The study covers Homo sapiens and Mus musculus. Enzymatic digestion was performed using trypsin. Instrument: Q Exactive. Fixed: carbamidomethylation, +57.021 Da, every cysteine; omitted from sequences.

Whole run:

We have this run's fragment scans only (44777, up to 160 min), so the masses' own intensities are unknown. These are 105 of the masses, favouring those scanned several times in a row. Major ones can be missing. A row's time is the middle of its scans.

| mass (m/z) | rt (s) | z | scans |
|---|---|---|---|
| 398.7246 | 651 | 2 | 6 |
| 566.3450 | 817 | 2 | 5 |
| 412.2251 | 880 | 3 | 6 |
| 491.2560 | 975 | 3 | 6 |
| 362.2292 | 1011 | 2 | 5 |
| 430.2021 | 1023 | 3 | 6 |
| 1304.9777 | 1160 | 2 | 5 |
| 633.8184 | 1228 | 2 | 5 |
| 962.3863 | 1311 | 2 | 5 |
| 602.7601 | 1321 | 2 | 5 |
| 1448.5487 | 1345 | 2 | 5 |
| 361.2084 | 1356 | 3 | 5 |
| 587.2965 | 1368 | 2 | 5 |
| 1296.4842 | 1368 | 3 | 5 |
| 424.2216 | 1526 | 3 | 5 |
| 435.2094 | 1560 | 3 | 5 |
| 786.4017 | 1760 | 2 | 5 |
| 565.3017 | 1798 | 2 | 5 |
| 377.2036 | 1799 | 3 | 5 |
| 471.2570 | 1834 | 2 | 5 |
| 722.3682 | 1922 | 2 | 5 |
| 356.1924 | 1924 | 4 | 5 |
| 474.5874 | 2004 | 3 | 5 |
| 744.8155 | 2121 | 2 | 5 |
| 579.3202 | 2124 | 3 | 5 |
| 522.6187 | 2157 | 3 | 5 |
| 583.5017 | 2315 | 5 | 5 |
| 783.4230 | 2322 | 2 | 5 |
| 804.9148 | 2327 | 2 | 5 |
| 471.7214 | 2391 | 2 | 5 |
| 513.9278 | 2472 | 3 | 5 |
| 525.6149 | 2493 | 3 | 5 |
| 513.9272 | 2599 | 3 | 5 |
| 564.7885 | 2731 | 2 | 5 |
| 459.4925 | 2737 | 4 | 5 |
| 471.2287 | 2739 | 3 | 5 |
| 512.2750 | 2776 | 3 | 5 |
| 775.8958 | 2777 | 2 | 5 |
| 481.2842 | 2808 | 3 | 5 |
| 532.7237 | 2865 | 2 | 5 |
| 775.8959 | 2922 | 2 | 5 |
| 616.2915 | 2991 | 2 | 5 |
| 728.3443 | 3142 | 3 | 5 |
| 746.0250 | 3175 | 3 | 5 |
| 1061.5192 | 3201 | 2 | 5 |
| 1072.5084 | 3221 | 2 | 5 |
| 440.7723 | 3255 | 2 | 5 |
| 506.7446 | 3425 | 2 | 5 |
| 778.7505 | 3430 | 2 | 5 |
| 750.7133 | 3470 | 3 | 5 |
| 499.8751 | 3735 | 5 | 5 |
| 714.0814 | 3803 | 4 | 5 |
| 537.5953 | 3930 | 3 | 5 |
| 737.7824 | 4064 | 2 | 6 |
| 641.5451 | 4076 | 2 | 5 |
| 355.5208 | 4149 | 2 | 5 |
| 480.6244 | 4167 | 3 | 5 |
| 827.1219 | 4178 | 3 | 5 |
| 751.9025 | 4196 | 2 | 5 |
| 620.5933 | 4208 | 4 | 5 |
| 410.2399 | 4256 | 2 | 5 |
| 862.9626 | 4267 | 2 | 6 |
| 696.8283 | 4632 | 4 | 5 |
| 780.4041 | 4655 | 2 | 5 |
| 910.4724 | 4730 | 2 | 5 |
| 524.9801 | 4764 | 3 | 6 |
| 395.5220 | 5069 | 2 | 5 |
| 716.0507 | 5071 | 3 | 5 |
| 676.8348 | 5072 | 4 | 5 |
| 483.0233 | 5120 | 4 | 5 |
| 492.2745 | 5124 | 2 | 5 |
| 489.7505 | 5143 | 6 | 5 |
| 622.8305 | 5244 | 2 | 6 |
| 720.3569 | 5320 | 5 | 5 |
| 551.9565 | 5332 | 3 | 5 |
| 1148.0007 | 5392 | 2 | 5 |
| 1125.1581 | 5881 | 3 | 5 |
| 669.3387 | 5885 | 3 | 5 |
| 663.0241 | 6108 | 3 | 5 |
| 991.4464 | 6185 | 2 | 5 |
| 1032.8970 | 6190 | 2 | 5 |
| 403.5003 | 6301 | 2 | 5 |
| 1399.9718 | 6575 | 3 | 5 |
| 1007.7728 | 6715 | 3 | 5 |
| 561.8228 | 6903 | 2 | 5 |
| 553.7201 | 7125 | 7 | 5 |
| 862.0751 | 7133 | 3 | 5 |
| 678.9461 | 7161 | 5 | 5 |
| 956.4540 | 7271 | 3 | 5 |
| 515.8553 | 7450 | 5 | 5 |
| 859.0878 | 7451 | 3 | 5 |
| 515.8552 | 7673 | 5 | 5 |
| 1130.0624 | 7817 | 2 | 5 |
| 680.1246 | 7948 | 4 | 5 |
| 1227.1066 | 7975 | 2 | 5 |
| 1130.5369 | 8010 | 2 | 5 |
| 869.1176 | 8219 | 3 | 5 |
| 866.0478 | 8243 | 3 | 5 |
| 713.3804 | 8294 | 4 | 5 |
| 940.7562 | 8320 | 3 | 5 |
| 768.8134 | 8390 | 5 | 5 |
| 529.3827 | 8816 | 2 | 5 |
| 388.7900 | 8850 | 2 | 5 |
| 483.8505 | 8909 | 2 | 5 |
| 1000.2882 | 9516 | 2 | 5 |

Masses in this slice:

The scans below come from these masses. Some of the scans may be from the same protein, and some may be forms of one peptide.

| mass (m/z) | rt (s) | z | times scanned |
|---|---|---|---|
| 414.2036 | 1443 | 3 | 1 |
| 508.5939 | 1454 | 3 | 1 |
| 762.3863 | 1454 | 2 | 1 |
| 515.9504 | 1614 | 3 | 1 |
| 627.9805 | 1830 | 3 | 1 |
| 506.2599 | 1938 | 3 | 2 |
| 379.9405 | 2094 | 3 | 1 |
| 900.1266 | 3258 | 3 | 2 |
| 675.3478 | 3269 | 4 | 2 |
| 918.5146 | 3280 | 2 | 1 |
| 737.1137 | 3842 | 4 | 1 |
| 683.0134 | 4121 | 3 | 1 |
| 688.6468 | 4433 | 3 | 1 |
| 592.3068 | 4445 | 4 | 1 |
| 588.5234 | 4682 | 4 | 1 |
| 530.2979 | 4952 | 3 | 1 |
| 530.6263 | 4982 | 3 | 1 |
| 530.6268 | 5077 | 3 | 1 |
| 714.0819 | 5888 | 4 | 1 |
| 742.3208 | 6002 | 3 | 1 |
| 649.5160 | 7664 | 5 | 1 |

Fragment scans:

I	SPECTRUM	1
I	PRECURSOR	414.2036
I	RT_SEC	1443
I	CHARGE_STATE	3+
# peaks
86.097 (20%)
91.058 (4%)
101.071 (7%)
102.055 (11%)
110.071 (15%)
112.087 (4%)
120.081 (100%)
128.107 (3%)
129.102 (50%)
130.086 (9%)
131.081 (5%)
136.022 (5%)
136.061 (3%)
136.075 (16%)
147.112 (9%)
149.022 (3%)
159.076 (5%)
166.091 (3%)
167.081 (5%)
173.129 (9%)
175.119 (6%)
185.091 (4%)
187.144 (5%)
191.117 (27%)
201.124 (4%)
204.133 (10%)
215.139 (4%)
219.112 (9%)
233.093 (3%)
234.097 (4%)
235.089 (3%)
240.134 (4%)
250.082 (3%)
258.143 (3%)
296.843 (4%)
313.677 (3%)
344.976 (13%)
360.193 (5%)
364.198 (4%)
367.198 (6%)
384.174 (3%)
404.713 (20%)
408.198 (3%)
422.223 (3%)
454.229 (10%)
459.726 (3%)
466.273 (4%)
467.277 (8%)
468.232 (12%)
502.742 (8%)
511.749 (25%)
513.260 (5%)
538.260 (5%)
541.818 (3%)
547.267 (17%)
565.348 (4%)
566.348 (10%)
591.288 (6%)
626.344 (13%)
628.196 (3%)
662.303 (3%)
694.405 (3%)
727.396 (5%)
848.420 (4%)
Annotation:
y1: 147.112
y2: 204.133
y3: 367.198
y4: 454.229
y5: 591.288
y6(2+): 360.193
y7: 848.420
y8(2+): 468.232
y9(2+): 511.749
y10(2+): 547.267
b2: 219.112
y1-H2O: 129.102
y1-NH3: 130.086
y9-H2O(2+): 502.742
y10-H2O(2+): 538.260
a2: 191.117
parent-H2O(3+): 408.198
AS-CO internal: 131.081
AS internal: 159.076
EK-H2O internal: 240.134
EK internal: 258.143
E immonium: 102.055
H immonium: 110.071
F immonium: 120.081
Y immonium: 136.075
Best match: FASSEKHSYGK (confident, 99%)
Source protein: Cysteine--tRNA ligase, cytoplasmic (CARS1, P49589, Homo sapiens)

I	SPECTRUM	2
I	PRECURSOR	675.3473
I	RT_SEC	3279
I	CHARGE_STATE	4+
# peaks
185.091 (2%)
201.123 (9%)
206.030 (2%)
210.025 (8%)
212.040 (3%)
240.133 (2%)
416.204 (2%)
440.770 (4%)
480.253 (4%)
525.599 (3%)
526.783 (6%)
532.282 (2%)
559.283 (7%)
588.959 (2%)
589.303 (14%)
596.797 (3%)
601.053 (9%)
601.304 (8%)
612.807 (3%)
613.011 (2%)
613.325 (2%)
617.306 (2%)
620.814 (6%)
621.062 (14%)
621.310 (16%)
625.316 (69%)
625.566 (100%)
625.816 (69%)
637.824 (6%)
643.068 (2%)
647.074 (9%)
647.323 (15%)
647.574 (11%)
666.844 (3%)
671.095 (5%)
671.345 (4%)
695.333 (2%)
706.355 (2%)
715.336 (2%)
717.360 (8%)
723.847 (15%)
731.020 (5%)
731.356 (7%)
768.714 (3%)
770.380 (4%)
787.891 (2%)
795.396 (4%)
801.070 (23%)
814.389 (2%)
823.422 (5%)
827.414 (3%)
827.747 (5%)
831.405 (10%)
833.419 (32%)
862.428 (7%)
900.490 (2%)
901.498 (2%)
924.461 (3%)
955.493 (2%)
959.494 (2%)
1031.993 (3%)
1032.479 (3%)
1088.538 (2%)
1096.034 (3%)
Annotation:
y4: 532.282
y5: 589.303
y6: 717.360
y7: 831.405
y7(2+): 416.204
y8: 959.494
y8(2+): 480.253
y9: 1088.538
y11(2+): 637.824
y12(2+): 695.333
y13(2+): 723.847
y14(2+): 787.891
y14(3+): 525.599
y15(3+): 559.283
y18(2+): 1031.993
y19(2+): 1096.034
y19(3+): 731.020
y20(3+): 768.714
y21(3+): 801.070
y21(4+): 601.053
y22(3+): 833.419
y22(4+): 625.316
y23(3+): 862.428
y23(4+): 647.074
b2: 201.123
y13-NH3(2+): 715.336
parent-NH3(4+): 671.095
y21(4+) M+1: 601.304
y22(4+) M+1: 625.566
y22(4+) M+2: 625.816
y23(4+) M+1: 647.323
y23(4+) M+2: 647.574
parent-NH3(4+) M+1: 671.345
y19(3+) M+1: 731.356
Best match: ISPPIKEEETKGDSVEKNQGTQQR (confident, 99%)
Source protein: Zinc finger CCCH domain-containing protein 14 (ZC3H14, Q6PJT7, Homo sapiens)

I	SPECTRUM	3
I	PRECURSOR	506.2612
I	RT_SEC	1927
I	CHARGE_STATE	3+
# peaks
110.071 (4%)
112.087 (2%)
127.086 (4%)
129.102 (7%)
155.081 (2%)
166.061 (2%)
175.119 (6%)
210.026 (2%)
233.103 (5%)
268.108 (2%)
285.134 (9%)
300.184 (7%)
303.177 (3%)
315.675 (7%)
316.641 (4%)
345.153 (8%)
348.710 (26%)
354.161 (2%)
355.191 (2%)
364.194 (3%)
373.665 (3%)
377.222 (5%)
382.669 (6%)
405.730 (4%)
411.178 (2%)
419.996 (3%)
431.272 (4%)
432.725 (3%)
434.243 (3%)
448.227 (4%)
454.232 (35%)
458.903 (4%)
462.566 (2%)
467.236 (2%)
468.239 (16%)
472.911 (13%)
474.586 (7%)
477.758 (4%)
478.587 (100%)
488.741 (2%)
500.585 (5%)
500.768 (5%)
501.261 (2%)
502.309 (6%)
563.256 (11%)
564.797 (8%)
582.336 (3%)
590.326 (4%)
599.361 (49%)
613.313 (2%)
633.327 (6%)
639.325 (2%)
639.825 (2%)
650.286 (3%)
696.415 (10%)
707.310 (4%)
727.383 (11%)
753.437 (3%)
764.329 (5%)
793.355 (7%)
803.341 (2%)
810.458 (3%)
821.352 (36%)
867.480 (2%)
Annotation:
y1: 175.119
y2: 303.177
y3: 431.272
y4: 502.309
y5: 599.361
y5(2+): 300.184
y6: 696.415
y6(2+): 348.710
y7: 753.437
y7(2+): 377.222
y8: 810.458
y8(2+): 405.730
y9: 867.480
y9(2+): 434.243
y10(2+): 477.758
b4: 448.227
b5: 563.256
b6: 650.286
b7: 707.310
b7(2+): 354.161
b8: 764.329
b8(2+): 382.669
b9: 821.352
b9(2+): 411.178
y5-NH3: 582.336
b6-H2O(2+): 316.641
b7-H2O(2+): 345.153
b8-H2O(2+): 373.665
b9-H2O: 803.341
a9: 793.355
parent-NH3(3+): 500.585
GP-CO internal: 127.086
GP internal: 155.081
R-NH3 immonium: 112.087
Best match: RGFSDSGGGPPAKQR (confident, 99%)
Source protein: Pinin (PNN, Q9H307, Homo sapiens)

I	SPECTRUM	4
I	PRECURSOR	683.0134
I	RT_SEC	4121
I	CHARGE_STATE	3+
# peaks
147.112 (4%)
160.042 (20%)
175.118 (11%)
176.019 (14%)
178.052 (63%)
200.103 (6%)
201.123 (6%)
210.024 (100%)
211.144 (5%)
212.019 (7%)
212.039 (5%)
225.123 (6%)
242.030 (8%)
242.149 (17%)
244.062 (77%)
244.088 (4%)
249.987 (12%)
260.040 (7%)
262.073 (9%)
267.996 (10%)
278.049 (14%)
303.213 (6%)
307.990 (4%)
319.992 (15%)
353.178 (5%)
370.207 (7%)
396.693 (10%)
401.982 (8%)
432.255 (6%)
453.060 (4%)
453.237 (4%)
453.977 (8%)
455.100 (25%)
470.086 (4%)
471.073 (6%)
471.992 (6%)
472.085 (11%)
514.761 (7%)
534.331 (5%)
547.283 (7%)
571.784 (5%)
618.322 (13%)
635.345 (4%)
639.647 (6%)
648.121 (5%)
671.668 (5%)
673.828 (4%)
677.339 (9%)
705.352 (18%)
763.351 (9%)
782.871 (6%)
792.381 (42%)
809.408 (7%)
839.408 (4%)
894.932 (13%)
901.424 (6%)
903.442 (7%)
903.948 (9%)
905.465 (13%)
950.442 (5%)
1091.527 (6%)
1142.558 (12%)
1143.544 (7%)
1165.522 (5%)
Annotation:
y1: 175.118
y2: 303.213
y3: 432.255
y4: 547.283
y5: 618.322
y6: 705.352
y6(2+): 353.178
y7: 792.381
y7(2+): 396.693
y8: 905.465
y8(2+): 453.237
y10: 1091.527
y14(2+): 782.871
y15(2+): 839.408
y16(2+): 903.442
b2: 242.149
b3: 370.207
b10: 1142.558
b10(2+): 571.784
y16-NH3(2+): 894.932
b2-NH3: 225.123
parent-NH3(3+): 677.339
y16(2+) M+1: 903.948
Best match: LQQLKDETGELSSADEKR (confident, 99%)
Source protein: Regulator of nonsense transcripts 1 (UPF1, Q92900, Homo sapiens)

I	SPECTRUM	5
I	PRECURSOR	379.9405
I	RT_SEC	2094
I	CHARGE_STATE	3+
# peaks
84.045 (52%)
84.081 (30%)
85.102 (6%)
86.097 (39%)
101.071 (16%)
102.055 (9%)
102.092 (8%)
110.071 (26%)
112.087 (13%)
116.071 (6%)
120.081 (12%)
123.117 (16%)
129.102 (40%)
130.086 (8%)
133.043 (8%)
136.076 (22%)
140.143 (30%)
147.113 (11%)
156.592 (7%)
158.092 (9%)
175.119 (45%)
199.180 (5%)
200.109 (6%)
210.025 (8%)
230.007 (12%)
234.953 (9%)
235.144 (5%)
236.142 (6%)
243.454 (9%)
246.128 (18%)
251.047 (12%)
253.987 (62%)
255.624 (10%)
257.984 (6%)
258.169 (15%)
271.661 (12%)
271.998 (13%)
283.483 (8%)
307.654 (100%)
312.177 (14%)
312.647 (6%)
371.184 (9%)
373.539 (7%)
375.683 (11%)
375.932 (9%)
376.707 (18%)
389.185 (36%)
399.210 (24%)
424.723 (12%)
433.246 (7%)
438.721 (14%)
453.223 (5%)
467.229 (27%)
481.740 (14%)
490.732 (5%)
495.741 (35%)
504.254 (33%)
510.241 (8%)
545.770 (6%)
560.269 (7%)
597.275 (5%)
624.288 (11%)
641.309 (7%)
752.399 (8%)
Annotation: no assignments
Best match: no reliable match

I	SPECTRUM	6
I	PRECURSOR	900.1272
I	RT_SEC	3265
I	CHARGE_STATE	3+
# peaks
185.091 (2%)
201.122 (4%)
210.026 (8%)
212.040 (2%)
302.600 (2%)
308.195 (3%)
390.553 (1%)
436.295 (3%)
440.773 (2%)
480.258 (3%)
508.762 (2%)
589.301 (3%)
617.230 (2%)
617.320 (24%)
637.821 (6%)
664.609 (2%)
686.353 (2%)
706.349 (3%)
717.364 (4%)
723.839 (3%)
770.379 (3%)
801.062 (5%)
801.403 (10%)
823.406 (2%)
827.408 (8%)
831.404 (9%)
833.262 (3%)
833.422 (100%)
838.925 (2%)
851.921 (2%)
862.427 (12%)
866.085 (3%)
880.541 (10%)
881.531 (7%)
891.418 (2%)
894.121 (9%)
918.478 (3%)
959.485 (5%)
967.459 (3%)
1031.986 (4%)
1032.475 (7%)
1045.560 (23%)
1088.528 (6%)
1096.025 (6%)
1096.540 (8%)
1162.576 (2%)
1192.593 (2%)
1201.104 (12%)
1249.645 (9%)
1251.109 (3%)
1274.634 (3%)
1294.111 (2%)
Same neutral mass as scan 2, at another charge and at about the same time. Shared peaks include that scan's y8(2+), y9, y11(2+), y13(2+), y18(2+), y19(2+), y21(3+) and y23(3+).
Annotation:
y5: 589.301
y6: 717.364
y7: 831.404
y8: 959.485
y8(2+): 480.258
y9: 1088.528
y11: 1274.634
y11(2+): 637.821
y13(2+): 723.839
y17(2+): 967.459
y18(2+): 1031.986
y19(2+): 1096.025
y21(2+): 1201.104
y21(3+): 801.062
y22(2+): 1249.645
y23(3+): 862.427
b2: 201.122
y21-NH3(2+): 1192.593
parent-H2O(3+): 894.121
PPI internal: 308.195
y21(3+) M+1: 801.403
Best match: ISPPIKEEETKGDSVEKNQGTQQR (confident, 99%)
Source protein: Zinc finger CCCH domain-containing protein 14 (ZC3H14, Q6PJT7, Homo sapiens)

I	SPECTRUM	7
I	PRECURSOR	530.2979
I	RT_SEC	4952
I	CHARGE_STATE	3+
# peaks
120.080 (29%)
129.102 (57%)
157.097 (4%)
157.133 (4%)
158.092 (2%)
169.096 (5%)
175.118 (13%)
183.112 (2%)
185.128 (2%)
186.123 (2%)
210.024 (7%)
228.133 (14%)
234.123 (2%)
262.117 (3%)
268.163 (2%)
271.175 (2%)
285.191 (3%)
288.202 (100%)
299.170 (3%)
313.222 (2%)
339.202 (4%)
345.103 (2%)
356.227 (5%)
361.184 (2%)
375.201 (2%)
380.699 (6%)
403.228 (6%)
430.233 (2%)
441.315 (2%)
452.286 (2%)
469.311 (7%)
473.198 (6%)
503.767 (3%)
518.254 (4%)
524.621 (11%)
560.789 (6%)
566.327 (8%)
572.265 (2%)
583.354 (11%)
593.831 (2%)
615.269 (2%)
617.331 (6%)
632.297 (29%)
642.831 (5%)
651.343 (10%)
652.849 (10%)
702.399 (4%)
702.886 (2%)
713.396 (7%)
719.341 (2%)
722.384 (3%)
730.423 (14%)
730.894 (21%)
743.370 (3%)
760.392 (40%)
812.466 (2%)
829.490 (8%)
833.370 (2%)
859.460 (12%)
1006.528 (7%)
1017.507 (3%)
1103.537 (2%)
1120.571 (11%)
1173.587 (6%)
Annotation:
y1: 175.118
y2: 288.202
y3: 403.228
y4: 518.254
y5: 632.297
y6: 760.392
y6(2+): 380.699
y7: 859.460
y7(2+): 430.233
y8: 1006.528
y8(2+): 503.767
y9: 1120.571
y9(2+): 560.789
y10(2+): 617.331
y11(2+): 652.849
y13(2+): 730.894
b2: 186.123
b3: 285.191
b4: 356.227
b5: 469.311
b6: 583.354
b7: 730.423
b8: 829.490
b11(2+): 593.831
b12(2+): 651.343
y1-NH3: 158.092
y2-NH3: 271.175
y5-NH3: 615.269
y6-NH3: 743.370
y9-NH3: 1103.537
y13-NH3(2+): 722.384
b2-NH3: 169.096
b3-NH3: 268.163
b4-NH3: 339.202
b5-NH3: 452.286
b6-NH3: 566.327
b7-NH3: 713.396
b8-NH3: 812.466
b12-NH3(2+): 642.831
a5: 441.315
parent-NH3(3+): 524.621
GV-CO internal: 129.102
GV internal: 157.097
AI-CO internal: 157.133
AI internal: 185.128
IN internal: 228.133
NF-CO internal: 234.123
NF internal: 262.117
AIN internal: 299.170
NDD internal: 345.103
NFV internal: 361.184
INF internal: 375.201
KNDD internal: 473.198
F immonium: 120.080
Best match: KGVAINFVKNDDIR (confident, 99%)
Source protein: Eukaryotic initiation factor 4A-III (EIF4A3, P38919, Homo sapiens)

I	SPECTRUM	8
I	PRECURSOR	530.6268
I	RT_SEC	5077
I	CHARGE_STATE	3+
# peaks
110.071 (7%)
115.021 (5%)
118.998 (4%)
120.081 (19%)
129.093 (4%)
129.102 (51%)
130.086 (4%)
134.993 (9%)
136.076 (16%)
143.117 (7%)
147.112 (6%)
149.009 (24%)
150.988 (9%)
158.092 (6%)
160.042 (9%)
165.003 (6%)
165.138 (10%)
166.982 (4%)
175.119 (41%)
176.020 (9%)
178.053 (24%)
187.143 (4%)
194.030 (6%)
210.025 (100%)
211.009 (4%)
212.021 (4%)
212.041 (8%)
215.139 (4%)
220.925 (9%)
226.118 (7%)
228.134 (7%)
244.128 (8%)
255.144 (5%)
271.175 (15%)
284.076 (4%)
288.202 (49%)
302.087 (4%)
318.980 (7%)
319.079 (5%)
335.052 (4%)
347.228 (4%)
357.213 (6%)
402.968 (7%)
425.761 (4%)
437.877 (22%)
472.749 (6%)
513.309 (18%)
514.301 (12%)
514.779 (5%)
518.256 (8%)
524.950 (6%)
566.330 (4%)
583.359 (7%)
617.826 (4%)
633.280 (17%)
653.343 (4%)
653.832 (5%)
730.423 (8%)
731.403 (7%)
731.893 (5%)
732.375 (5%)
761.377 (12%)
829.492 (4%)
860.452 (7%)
Compared with scan 7, this peptide measures about 0.99 Da heavier. Shared peaks include scan 7's b6, b7, b8, y1, y2 and y4. Moved by the same mass, divided by the ion's charge: that scan's y5 to 633.280, y6 to 761.377, y7 to 860.452, y10(2+) to 617.826, y11(2+) to 653.343.
Annotation:
y1: 175.119
y2: 288.202
y4: 518.256
y5: 633.280
y6: 761.377
y7: 860.452
y10(2+): 617.826
y11(2+): 653.343
b6: 583.359
b7: 730.423
b8: 829.492
y1-NH3: 158.092
y2-NH3: 271.175
b6-NH3: 566.330
parent-NH3(3+): 524.950
GVA internal: 228.134
F immonium: 120.081
Best match: KGVAINFVKN[+0.9840]DDIR (confident, 99%)
Source protein: Eukaryotic initiation factor 4A-III (EIF4A3, P38919, Homo sapiens)

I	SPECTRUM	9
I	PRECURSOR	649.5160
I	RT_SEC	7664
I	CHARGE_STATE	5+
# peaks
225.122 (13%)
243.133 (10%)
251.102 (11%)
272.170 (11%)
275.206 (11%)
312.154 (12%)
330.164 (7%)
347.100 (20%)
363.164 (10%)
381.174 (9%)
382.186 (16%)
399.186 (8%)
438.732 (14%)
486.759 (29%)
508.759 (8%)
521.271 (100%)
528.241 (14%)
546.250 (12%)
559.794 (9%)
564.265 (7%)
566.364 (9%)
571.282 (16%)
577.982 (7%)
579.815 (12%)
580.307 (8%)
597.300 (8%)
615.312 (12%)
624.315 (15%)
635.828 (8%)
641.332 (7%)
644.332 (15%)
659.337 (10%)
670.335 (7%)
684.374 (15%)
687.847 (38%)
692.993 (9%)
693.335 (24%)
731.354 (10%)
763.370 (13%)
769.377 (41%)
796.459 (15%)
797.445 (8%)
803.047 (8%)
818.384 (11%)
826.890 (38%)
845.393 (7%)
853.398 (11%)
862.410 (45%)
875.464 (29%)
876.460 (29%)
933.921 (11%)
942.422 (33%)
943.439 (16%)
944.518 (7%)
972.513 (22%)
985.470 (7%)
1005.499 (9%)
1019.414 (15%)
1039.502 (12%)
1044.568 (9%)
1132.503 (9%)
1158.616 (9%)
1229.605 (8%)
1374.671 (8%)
Annotation:
y2: 275.206
y4: 566.364
y6: 796.459
y8: 1044.568
y9: 1158.616
y9(2+): 579.815
y10(2+): 644.332
y11(2+): 687.847
y12(2+): 769.377
y13(2+): 826.890
y14(2+): 862.410
y15(2+): 942.422
b2: 243.133
b3: 330.164
b5: 564.265
b10(2+): 559.794
b11(2+): 624.315
y13-NH3(2+): 818.384
y14-H2O(2+): 853.398
b2-H2O: 225.122
b3-H2O: 312.154
b4-H2O: 399.186
b5-H2O: 546.250
b6-H2O: 659.337
b9-H2O: 972.513
b9-H2O(2+): 486.759
b11-H2O: 1229.605
b11-H2O(2+): 615.312
b15-NH3(2+): 845.393
YS internal: 251.102
CAD internal: 347.100
NTF internal: 363.164
Best match: ELSSFIQKGQELCADYSENTFTEYKKK (confident, 99%)
Source protein: Vitamin D-binding protein (GC, Q3MHN5, Bos taurus), a common contaminant

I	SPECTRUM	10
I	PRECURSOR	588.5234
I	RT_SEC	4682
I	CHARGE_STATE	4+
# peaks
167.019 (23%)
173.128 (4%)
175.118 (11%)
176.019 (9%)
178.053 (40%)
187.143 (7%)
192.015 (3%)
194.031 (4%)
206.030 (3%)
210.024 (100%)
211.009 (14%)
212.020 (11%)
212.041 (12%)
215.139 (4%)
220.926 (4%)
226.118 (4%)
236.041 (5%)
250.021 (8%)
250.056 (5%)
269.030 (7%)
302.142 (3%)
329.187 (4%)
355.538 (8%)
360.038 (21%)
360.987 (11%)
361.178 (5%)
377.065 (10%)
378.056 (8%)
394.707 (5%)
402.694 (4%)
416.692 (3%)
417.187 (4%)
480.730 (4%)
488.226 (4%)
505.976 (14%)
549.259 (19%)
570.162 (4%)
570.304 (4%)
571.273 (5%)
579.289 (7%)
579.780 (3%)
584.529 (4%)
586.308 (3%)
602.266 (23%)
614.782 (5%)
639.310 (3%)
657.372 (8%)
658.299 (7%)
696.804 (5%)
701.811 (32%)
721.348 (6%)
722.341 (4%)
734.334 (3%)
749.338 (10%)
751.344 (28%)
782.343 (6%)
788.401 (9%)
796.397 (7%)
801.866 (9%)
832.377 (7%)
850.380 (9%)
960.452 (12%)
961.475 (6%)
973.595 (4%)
Annotation:
y1: 175.118
y5: 657.372
y5(2+): 329.187
y6: 788.401
y6(2+): 394.707
y8: 960.452
y8(2+): 480.730
y9(2+): 549.259
y10(2+): 614.782
y11(2+): 658.299
y12(2+): 701.811
y13(2+): 751.344
y14(2+): 801.866
b3: 417.187
b4: 488.226
b5: 602.266
b6: 749.338
b7: 850.380
b14(2+): 782.343
b7-H2O: 832.377
b7-H2O(2+): 416.692
Best match: MREANFTVSSMHGDMPQKER (confident, 99%)
Source protein: Eukaryotic initiation factor 4A-III (EIF4A3, P38919, Homo sapiens)

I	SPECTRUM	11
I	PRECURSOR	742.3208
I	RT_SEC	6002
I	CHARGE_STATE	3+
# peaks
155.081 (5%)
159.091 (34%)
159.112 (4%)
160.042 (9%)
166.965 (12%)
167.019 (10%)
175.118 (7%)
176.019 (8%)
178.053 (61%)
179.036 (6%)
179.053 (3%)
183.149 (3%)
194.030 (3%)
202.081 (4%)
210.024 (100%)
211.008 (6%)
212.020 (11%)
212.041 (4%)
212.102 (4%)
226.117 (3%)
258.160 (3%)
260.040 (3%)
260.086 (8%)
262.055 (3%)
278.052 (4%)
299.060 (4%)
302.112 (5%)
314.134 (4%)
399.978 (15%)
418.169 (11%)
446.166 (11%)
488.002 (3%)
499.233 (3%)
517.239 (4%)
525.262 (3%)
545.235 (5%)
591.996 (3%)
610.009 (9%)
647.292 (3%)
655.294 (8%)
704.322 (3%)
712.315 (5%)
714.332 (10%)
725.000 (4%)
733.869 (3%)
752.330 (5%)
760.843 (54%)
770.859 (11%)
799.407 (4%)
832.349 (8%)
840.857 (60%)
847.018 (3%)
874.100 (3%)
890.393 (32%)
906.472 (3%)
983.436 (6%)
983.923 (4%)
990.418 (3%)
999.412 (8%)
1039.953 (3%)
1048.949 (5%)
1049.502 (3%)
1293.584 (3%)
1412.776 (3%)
Annotation:
y1: 175.118
y11(2+): 655.294
y12(2+): 712.315
y13(2+): 760.843
y14(2+): 840.857
y15(2+): 890.393
y16(2+): 983.436
b3: 260.086
b4: 446.166
b5: 545.235
y13-NH3(2+): 752.330
y14-NH3(2+): 832.349
a4: 418.169
a5: 517.239
W immonium: 159.091
Best match: SGDWVCPNPSCGNMNFARR (probable, 90%)
Source protein: TATA-binding protein-associated factor 2N (TAF15, Q92804, Homo sapiens)

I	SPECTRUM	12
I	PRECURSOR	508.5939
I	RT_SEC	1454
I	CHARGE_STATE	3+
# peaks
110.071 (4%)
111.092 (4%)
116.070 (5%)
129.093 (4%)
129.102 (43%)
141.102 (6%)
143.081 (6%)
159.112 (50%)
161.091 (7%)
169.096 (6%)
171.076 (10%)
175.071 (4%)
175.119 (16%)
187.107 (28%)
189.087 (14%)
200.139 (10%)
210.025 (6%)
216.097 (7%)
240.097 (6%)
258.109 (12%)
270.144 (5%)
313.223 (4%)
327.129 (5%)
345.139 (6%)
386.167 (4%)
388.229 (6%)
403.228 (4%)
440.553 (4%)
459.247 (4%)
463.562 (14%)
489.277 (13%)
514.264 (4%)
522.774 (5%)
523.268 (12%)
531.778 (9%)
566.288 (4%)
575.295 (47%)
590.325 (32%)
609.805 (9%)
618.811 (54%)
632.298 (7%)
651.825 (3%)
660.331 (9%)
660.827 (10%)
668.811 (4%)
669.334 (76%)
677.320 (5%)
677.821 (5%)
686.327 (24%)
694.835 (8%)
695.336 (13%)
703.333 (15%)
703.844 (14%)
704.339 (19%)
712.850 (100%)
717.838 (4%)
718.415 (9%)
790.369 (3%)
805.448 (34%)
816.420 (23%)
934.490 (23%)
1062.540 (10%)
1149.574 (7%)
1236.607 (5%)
Annotation:
y1: 175.119
y3: 388.229
y4: 489.277
y5: 590.325
y6: 718.415
y7: 805.448
y7(2+): 403.228
y8: 934.490
y9: 1062.540
y9(2+): 531.778
y10: 1149.574
y10(2+): 575.295
y11: 1236.607
y11(2+): 618.811
y12(2+): 669.334
y13(2+): 712.850
b2: 187.107
y9-H2O(2+): 522.774
y9-NH3(2+): 523.268
y10-H2O(2+): 566.288
y11-H2O(2+): 609.805
y12-H2O(2+): 660.331
y12-NH3(2+): 660.827
y13-H2O(2+): 703.844
y13-NH3(2+): 704.339
b2-H2O: 169.096
b3-H2O: 270.144
a2: 159.112
ST-CO internal: 161.091
ST-H2O internal: 171.076
SS internal: 175.071
ST internal: 189.087
SQ internal: 216.097
QE-H2O internal: 240.097
QE internal: 258.109
SQE-H2O internal: 327.129
SQE internal: 345.139
Best match: VSTSSQESKTTNVR (confident, 99%)
Source protein: Zinc finger CCCH domain-containing protein 14 (ZC3H14, Q6PJT7, Homo sapiens)

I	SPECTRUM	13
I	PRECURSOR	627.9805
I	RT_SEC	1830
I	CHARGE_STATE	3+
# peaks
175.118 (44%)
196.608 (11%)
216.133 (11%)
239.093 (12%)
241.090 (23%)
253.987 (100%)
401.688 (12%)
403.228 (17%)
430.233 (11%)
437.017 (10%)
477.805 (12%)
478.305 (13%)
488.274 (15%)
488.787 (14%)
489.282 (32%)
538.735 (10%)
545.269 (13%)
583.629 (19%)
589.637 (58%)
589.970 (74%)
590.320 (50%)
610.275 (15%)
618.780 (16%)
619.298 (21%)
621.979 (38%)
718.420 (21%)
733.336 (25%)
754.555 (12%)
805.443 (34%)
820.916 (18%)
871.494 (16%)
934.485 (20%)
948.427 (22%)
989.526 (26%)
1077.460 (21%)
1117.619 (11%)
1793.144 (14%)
Relative to scan 12, this peptide measures about 358.16 Da heavier. Shared peaks include that scan's y1, y4, y5, y6, y7, y7(2+) and y8. Shifted by that mass: that scan's b2 to 545.269 (b5 here).
Annotation:
y1: 175.118
y4: 489.282
y5: 590.320
y6: 718.420
y7: 805.443
y7(2+): 403.228
y8: 934.485
b5: 545.269
b7: 733.336
b9: 948.427
b10: 1077.460
b8-H2O(2+): 401.688
parent-H2O(3+): 621.979
Best match: DSRVSTSSQESKTTNVR (confident, 99%)
Source protein: Zinc finger CCCH domain-containing protein 14 (ZC3H14, Q6PJT7, Homo sapiens)

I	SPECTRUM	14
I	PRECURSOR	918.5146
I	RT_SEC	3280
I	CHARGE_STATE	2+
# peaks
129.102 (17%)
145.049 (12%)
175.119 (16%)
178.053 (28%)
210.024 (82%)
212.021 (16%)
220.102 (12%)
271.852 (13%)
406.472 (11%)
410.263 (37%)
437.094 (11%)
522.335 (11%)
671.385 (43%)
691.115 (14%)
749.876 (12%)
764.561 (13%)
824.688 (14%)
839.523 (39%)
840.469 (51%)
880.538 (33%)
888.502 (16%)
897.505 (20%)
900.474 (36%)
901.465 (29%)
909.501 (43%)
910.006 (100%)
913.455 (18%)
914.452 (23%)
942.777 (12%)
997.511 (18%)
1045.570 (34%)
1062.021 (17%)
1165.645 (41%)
Annotation:
y1: 175.119
y7: 839.523
y10: 1165.645
b6: 671.385
b9: 997.511
parent-NH3(2+): 910.006
Best match: KLTGRDPNDVRPIQAR (possible, 60%) or other (possible, 40%)
Source protein: Pinin (PNN, Q9H307, Homo sapiens), if the peptide is right

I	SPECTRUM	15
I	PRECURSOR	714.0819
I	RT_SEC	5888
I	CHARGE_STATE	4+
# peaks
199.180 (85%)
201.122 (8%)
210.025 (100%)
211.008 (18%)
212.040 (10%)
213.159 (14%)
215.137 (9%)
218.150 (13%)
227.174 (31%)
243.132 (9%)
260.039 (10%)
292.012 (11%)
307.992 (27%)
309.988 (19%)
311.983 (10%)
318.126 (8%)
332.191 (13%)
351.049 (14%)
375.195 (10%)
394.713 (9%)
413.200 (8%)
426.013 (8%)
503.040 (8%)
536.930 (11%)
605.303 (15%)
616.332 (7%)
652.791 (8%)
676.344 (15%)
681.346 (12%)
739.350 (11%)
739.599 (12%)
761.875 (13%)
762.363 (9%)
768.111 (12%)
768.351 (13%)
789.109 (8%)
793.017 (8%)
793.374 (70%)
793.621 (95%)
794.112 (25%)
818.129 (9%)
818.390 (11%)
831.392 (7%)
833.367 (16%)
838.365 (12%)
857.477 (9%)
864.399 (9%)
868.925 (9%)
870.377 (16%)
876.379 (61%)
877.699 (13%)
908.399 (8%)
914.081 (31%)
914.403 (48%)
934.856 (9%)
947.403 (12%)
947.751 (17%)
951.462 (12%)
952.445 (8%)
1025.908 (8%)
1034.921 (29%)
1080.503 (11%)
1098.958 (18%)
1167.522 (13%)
Annotation:
y2: 218.150
y3: 332.191
y5: 605.303
y6: 676.344
y9: 951.462
y10: 1080.503
y11: 1167.522
y12(2+): 652.791
y16(2+): 934.856
y18(2+): 1034.921
y19(2+): 1098.958
y22(3+): 833.367
y23(3+): 876.379
y24(3+): 914.081
b2: 227.174
y2-NH3: 201.122
y18-H2O(2+): 1025.908
a2: 199.180
EST internal: 318.126
Best match: ILESTLKSLDECCHSESSTACLNAK (confident, 99%)
Source protein: Vitamin D-binding protein (GC, Q3MHN5, Bos taurus), a common contaminant

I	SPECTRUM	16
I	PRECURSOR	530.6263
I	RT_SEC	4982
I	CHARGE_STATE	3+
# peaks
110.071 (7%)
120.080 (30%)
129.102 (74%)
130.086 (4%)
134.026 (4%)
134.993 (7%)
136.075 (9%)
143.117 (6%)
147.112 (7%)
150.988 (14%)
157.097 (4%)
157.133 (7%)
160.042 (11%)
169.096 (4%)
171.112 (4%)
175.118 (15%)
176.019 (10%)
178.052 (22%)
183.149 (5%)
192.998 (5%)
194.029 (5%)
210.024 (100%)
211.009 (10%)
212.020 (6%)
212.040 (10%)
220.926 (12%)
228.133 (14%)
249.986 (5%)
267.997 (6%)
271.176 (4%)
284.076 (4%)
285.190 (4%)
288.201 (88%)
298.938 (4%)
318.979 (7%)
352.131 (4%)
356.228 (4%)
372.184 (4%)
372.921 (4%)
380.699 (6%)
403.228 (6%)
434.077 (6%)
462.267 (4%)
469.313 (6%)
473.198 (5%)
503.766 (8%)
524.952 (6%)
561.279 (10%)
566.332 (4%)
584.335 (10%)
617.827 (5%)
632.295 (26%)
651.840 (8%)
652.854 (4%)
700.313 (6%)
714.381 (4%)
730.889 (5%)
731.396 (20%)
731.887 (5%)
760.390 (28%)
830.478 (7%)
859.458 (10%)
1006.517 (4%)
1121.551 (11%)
The same precursor as scan 8, but 2 min earlier. A modification may sit on another residue here, which would move the fragments between the two sites. Shared peaks include scan 8's y1, y2 and y10(2+).
Annotation:
y1: 175.118
y2: 288.201
y3: 403.228
y5: 632.295
y6: 760.390
y6(2+): 380.699
y7: 859.458
y8: 1006.517
y8(2+): 503.766
y9: 1121.551
y9(2+): 561.279
y10(2+): 617.827
b3: 285.190
b4: 356.228
b5: 469.313
b6: 584.335
b8: 830.478
b12(2+): 651.840
y2-NH3: 271.176
y6-NH3(2+): 372.184
b2-NH3: 169.096
b6-H2O: 566.332
b7-NH3: 714.381
parent-NH3(3+): 524.952
GV-CO internal: 129.102
VA-CO internal: 143.117
GV internal: 157.097
VA internal: 171.112
GVA internal: 228.133
KNDD internal: 473.198
F immonium: 120.080
Best match: KGVAIN[+0.9840]FVKNDDIR (confident, 99%)
Source protein: Eukaryotic initiation factor 4A-III (EIF4A3, P38919, Homo sapiens)

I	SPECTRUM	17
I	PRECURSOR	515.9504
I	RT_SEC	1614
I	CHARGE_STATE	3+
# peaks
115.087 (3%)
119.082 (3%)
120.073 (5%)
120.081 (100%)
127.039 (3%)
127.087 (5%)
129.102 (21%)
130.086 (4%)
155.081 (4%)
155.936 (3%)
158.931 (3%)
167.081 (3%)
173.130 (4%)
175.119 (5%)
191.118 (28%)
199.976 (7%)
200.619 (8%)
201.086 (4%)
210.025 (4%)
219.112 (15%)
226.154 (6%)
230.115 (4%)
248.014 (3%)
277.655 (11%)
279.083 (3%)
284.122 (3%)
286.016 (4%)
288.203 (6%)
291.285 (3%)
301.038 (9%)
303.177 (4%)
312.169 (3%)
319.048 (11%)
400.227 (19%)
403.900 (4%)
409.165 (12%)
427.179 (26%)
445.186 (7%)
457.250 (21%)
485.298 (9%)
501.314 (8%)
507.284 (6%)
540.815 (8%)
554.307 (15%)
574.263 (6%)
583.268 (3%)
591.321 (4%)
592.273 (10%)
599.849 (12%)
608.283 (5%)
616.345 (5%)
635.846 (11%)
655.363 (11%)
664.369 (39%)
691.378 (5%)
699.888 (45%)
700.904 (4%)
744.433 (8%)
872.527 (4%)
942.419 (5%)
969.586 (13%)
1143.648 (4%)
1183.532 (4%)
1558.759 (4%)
Annotation:
y4: 501.314
y5: 616.345
y6: 744.433
y7: 872.527
y8: 969.586
y8(2+): 485.298
y10(2+): 599.849
y11(2+): 664.369
y12(2+): 699.888
b2: 219.112
y1-H2O: 129.102
y1-NH3: 130.086
y9-NH3(2+): 540.815
y11-H2O(2+): 655.363
b8-NH3(2+): 457.250
a2: 191.118
AE internal: 201.086
PK internal: 226.154
TQ internal: 230.115
F immonium: 120.081
Best match: FAETQPKKDTPRK (confident, 99%)
Source protein: Elongation factor 1-gamma (EEF1G, P26641, Homo sapiens)

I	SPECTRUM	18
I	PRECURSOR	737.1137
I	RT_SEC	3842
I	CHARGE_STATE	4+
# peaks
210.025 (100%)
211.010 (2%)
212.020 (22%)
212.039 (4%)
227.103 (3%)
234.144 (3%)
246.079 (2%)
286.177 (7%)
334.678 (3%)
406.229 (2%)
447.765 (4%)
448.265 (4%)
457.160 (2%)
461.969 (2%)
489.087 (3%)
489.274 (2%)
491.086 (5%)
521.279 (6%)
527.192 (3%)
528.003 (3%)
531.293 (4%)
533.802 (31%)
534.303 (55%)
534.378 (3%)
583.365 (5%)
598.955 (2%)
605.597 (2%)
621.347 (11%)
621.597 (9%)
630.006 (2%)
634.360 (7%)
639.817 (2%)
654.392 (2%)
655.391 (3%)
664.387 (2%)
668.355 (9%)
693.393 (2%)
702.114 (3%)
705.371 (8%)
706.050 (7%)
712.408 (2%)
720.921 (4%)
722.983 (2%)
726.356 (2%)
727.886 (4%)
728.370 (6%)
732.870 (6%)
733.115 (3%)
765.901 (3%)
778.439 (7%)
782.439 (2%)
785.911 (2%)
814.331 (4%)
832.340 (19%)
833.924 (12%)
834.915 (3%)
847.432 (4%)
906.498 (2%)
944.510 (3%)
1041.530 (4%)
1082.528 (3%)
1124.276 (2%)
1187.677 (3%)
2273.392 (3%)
Annotation:
y2: 234.144
y4: 406.229
y8: 778.439
y9: 906.498
y12: 1187.677
y18(2+): 944.510
y18(3+): 630.006
y20(3+): 705.371
b7: 832.340
b7-H2O: 814.331
parent-NH3(4+): 732.870
parent-NH3(4+) M+1: 733.115
Best match: ESRQESDPEDDDVKKPALQSSVVATSK (probable, 90%)
Source protein: Pinin (PNN, Q9H307, Homo sapiens)

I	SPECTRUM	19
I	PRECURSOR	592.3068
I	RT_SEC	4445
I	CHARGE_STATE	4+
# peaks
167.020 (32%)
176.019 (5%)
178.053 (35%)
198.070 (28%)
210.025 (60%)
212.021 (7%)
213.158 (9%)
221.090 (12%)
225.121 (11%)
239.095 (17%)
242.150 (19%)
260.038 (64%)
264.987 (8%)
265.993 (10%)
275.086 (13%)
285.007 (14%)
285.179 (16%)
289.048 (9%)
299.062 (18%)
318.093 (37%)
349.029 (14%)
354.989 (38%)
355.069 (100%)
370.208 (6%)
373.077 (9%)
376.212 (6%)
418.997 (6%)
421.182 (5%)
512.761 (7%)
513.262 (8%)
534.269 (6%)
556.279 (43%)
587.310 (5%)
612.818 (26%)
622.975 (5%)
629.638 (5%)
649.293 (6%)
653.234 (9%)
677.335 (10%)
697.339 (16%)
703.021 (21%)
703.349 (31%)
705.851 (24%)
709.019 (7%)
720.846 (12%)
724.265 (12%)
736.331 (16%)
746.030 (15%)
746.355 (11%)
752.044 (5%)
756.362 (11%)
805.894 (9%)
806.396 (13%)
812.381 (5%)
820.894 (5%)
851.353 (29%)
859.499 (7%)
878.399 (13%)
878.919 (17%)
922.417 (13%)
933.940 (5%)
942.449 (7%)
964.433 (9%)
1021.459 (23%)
Compared with scan 4, this peptide measures about 319.18 Da heavier. Shared peaks include that scan's b2 and b3. Shifted by that mass, divided by the ion's charge: scan 4's y6(2+) to 512.761 (y8(2+) here), y7(2+) to 556.279 (y9(2+) here), y8(2+) to 612.818 (y10(2+) here), y14(2+) to 942.449 (y16(2+) here).
Annotation:
y5(2+): 376.212
y8(2+): 512.761
y9(2+): 556.279
y10(2+): 612.818
y11(2+): 677.335
y12(2+): 705.851
y13(2+): 756.362
y14(2+): 820.894
y15(2+): 878.399
y16(2+): 942.449
y18(3+): 709.019
b2: 242.150
b3: 370.208
y12-NH3(2+): 697.339
y14-NH3(2+): 812.381
y16-NH3(2+): 933.940
b2-NH3: 225.121
y8(2+) M+1: 513.262
Best match: LQQLKDETGELSSADEKRYR (confident, 99%)
Source protein: Regulator of nonsense transcripts 1 (UPF1, Q92900, Homo sapiens)

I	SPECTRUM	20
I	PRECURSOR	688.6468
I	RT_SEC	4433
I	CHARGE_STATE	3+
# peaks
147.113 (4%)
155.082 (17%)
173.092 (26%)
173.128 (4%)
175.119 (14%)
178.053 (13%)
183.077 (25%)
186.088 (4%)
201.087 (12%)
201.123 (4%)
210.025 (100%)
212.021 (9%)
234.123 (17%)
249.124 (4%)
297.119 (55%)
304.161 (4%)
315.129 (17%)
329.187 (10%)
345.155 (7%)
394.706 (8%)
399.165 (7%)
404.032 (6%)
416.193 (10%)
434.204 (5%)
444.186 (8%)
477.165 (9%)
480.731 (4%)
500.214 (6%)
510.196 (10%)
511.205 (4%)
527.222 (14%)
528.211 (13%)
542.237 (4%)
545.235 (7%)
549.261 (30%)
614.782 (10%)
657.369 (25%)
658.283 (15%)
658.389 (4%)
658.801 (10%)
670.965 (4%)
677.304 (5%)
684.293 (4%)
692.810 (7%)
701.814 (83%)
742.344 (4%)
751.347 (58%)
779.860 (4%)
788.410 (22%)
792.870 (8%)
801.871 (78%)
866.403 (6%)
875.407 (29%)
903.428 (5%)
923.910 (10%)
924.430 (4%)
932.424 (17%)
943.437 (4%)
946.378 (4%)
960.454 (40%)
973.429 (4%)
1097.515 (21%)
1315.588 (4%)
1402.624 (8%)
Compared with scan 10, the neutral mass is about 287.15 Da lighter. The peaks in common include scan 10's y6(2+), y8, y8(2+), y9(2+), y10(2+), y12(2+), y13(2+) and y14(2+). Shifted by that mass: that scan's b4 to 201.087 (b2 here), b5 to 315.129 (b3 here).
Annotation:
y1: 175.119
y2: 304.161
y5: 657.369
y5(2+): 329.187
y6: 788.410
y6(2+): 394.706
y7: 903.428
y8: 960.454
y8(2+): 480.731
y9: 1097.515
y9(2+): 549.261
y10(2+): 614.782
y11: 1315.588
y12: 1402.624
y12(2+): 701.814
y13(2+): 751.347
y14(2+): 801.871
y15(2+): 875.407
y16(2+): 932.424
b2: 201.087
b3: 315.129
y8-NH3: 943.437
y12-H2O(2+): 692.810
y13-H2O(2+): 742.344
y14-H2O(2+): 792.870
y15-H2O(2+): 866.403
y16-NH3(2+): 923.910
b2-H2O: 183.077
b3-H2O: 297.119
b4-H2O: 444.186
b5-H2O: 545.235
a2: 173.092
TV-CO internal: 173.128
AN internal: 186.088
TV internal: 201.123
FT internal: 249.124
ANFT internal: 434.204
Best match: EANFTVSSMHGDMPQKER (confident, 99%)
Source protein: Eukaryotic initiation factor 4A-III (EIF4A3, P38919, Homo sapiens)

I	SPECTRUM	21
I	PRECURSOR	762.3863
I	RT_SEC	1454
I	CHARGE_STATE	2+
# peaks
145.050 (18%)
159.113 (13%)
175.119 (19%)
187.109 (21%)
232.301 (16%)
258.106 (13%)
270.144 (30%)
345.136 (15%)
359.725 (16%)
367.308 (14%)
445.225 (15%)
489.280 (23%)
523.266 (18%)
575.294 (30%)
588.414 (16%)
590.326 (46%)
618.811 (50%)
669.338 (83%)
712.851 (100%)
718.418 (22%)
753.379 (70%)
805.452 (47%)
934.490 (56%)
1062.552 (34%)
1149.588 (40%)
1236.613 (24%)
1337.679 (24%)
The same neutral mass as scan 12, at another charge and at about the same time. The peaks in common include that scan's y8, y9, y10, y10(2+), y11, y11(2+), y12(2+) and y13(2+).
Annotation:
y1: 175.119
y4: 489.280
y5: 590.326
y6: 718.418
y7: 805.452
y8: 934.490
y9: 1062.552
y10: 1149.588
y10(2+): 575.294
y11: 1236.613
y11(2+): 618.811
y12: 1337.679
y12(2+): 669.338
y13(2+): 712.851
b2: 187.109
y9-NH3(2+): 523.266
b3-H2O: 270.144
a2: 159.113
parent-H2O(2+): 753.379
QE internal: 258.106
Best match: VSTSSQESKTTNVR (confident, 99%)
Source protein: Zinc finger CCCH domain-containing protein 14 (ZC3H14, Q6PJT7, Homo sapiens)

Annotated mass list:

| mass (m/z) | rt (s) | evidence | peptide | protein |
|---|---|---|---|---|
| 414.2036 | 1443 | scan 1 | FASSEKHSYGK | CARS1 |
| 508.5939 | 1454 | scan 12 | VSTSSQESKTTNVR | ZC3H14 |
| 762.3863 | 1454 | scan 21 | VSTSSQESKTTNVR | ZC3H14 |
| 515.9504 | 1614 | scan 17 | FAETQPKKDTPRK | EEF1G |
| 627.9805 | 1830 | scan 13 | DSRVSTSSQESKTTNVR | ZC3H14 |
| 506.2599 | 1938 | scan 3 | RGFSDSGGGPPAKQR | PNN |
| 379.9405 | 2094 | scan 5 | unlabelled | - |
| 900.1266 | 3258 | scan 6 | ISPPIKEEETKGDSVEKNQGTQQR | ZC3H14 |
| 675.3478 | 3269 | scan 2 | ISPPIKEEETKGDSVEKNQGTQQR | ZC3H14 |
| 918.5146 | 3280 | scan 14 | KLTGRDPNDVRPIQAR (uncertain) | PNN, if the peptide is right |
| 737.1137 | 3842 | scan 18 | ESRQESDPEDDDVKKPALQSSVVATSK | PNN |
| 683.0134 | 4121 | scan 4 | LQQLKDETGELSSADEKR | UPF1 |
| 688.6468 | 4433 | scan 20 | EANFTVSSMHGDMPQKER | EIF4A3 |
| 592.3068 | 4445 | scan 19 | LQQLKDETGELSSADEKRYR | UPF1 |
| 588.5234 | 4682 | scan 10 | MREANFTVSSMHGDMPQKER | EIF4A3 |
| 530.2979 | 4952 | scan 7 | KGVAINFVKNDDIR | EIF4A3 |
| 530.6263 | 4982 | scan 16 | KGVAIN[+0.9840]FVKNDDIR | EIF4A3 |
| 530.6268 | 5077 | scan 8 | KGVAINFVKN[+0.9840]DDIR | EIF4A3 |
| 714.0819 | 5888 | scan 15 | ILESTLKSLDECCHSESSTACLNAK | GC of Bos taurus, a contaminant |
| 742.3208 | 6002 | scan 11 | SGDWVCPNPSCGNMNFARR | TAF15 |
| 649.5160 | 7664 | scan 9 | ELSSFIQKGQELCADYSENTFTEYKKK | GC of Bos taurus, a contaminant |

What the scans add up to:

- Scans 2, 6, 12, 13 and 21: 3 peptides of Zinc finger CCCH domain-containing protein 14 (ZC3H14, Q6PJT7, Homo sapiens). These scans cover residues 128-144 and 408-431 of its 736 residues.
- Scans 3 and 18: 2 peptides of Pinin (PNN, Q9H307, Homo sapiens). These scans cover residues 63-77 and 95-121 of its 717 residues. Scan 14 may belong here too.
- Scans 4 and 19: 2 peptides of Regulator of nonsense transcripts 1 (UPF1, Q92900, Homo sapiens). These scans cover residues 588-607 of its 1129 residues.
- Scans 7, 8, 10, 16 and 20: 3 peptides of Eukaryotic initiation factor 4A-III (EIF4A3, P38919, Homo sapiens). These scans cover residues 297-316 and 374-387 of its 411 residues.
- Scans 9 and 15: 2 peptides of Vitamin D-binding protein (GC, Q3MHN5, Bos taurus), a common contaminant. These scans cover residues 363-387 and 394-420 of its 474 residues.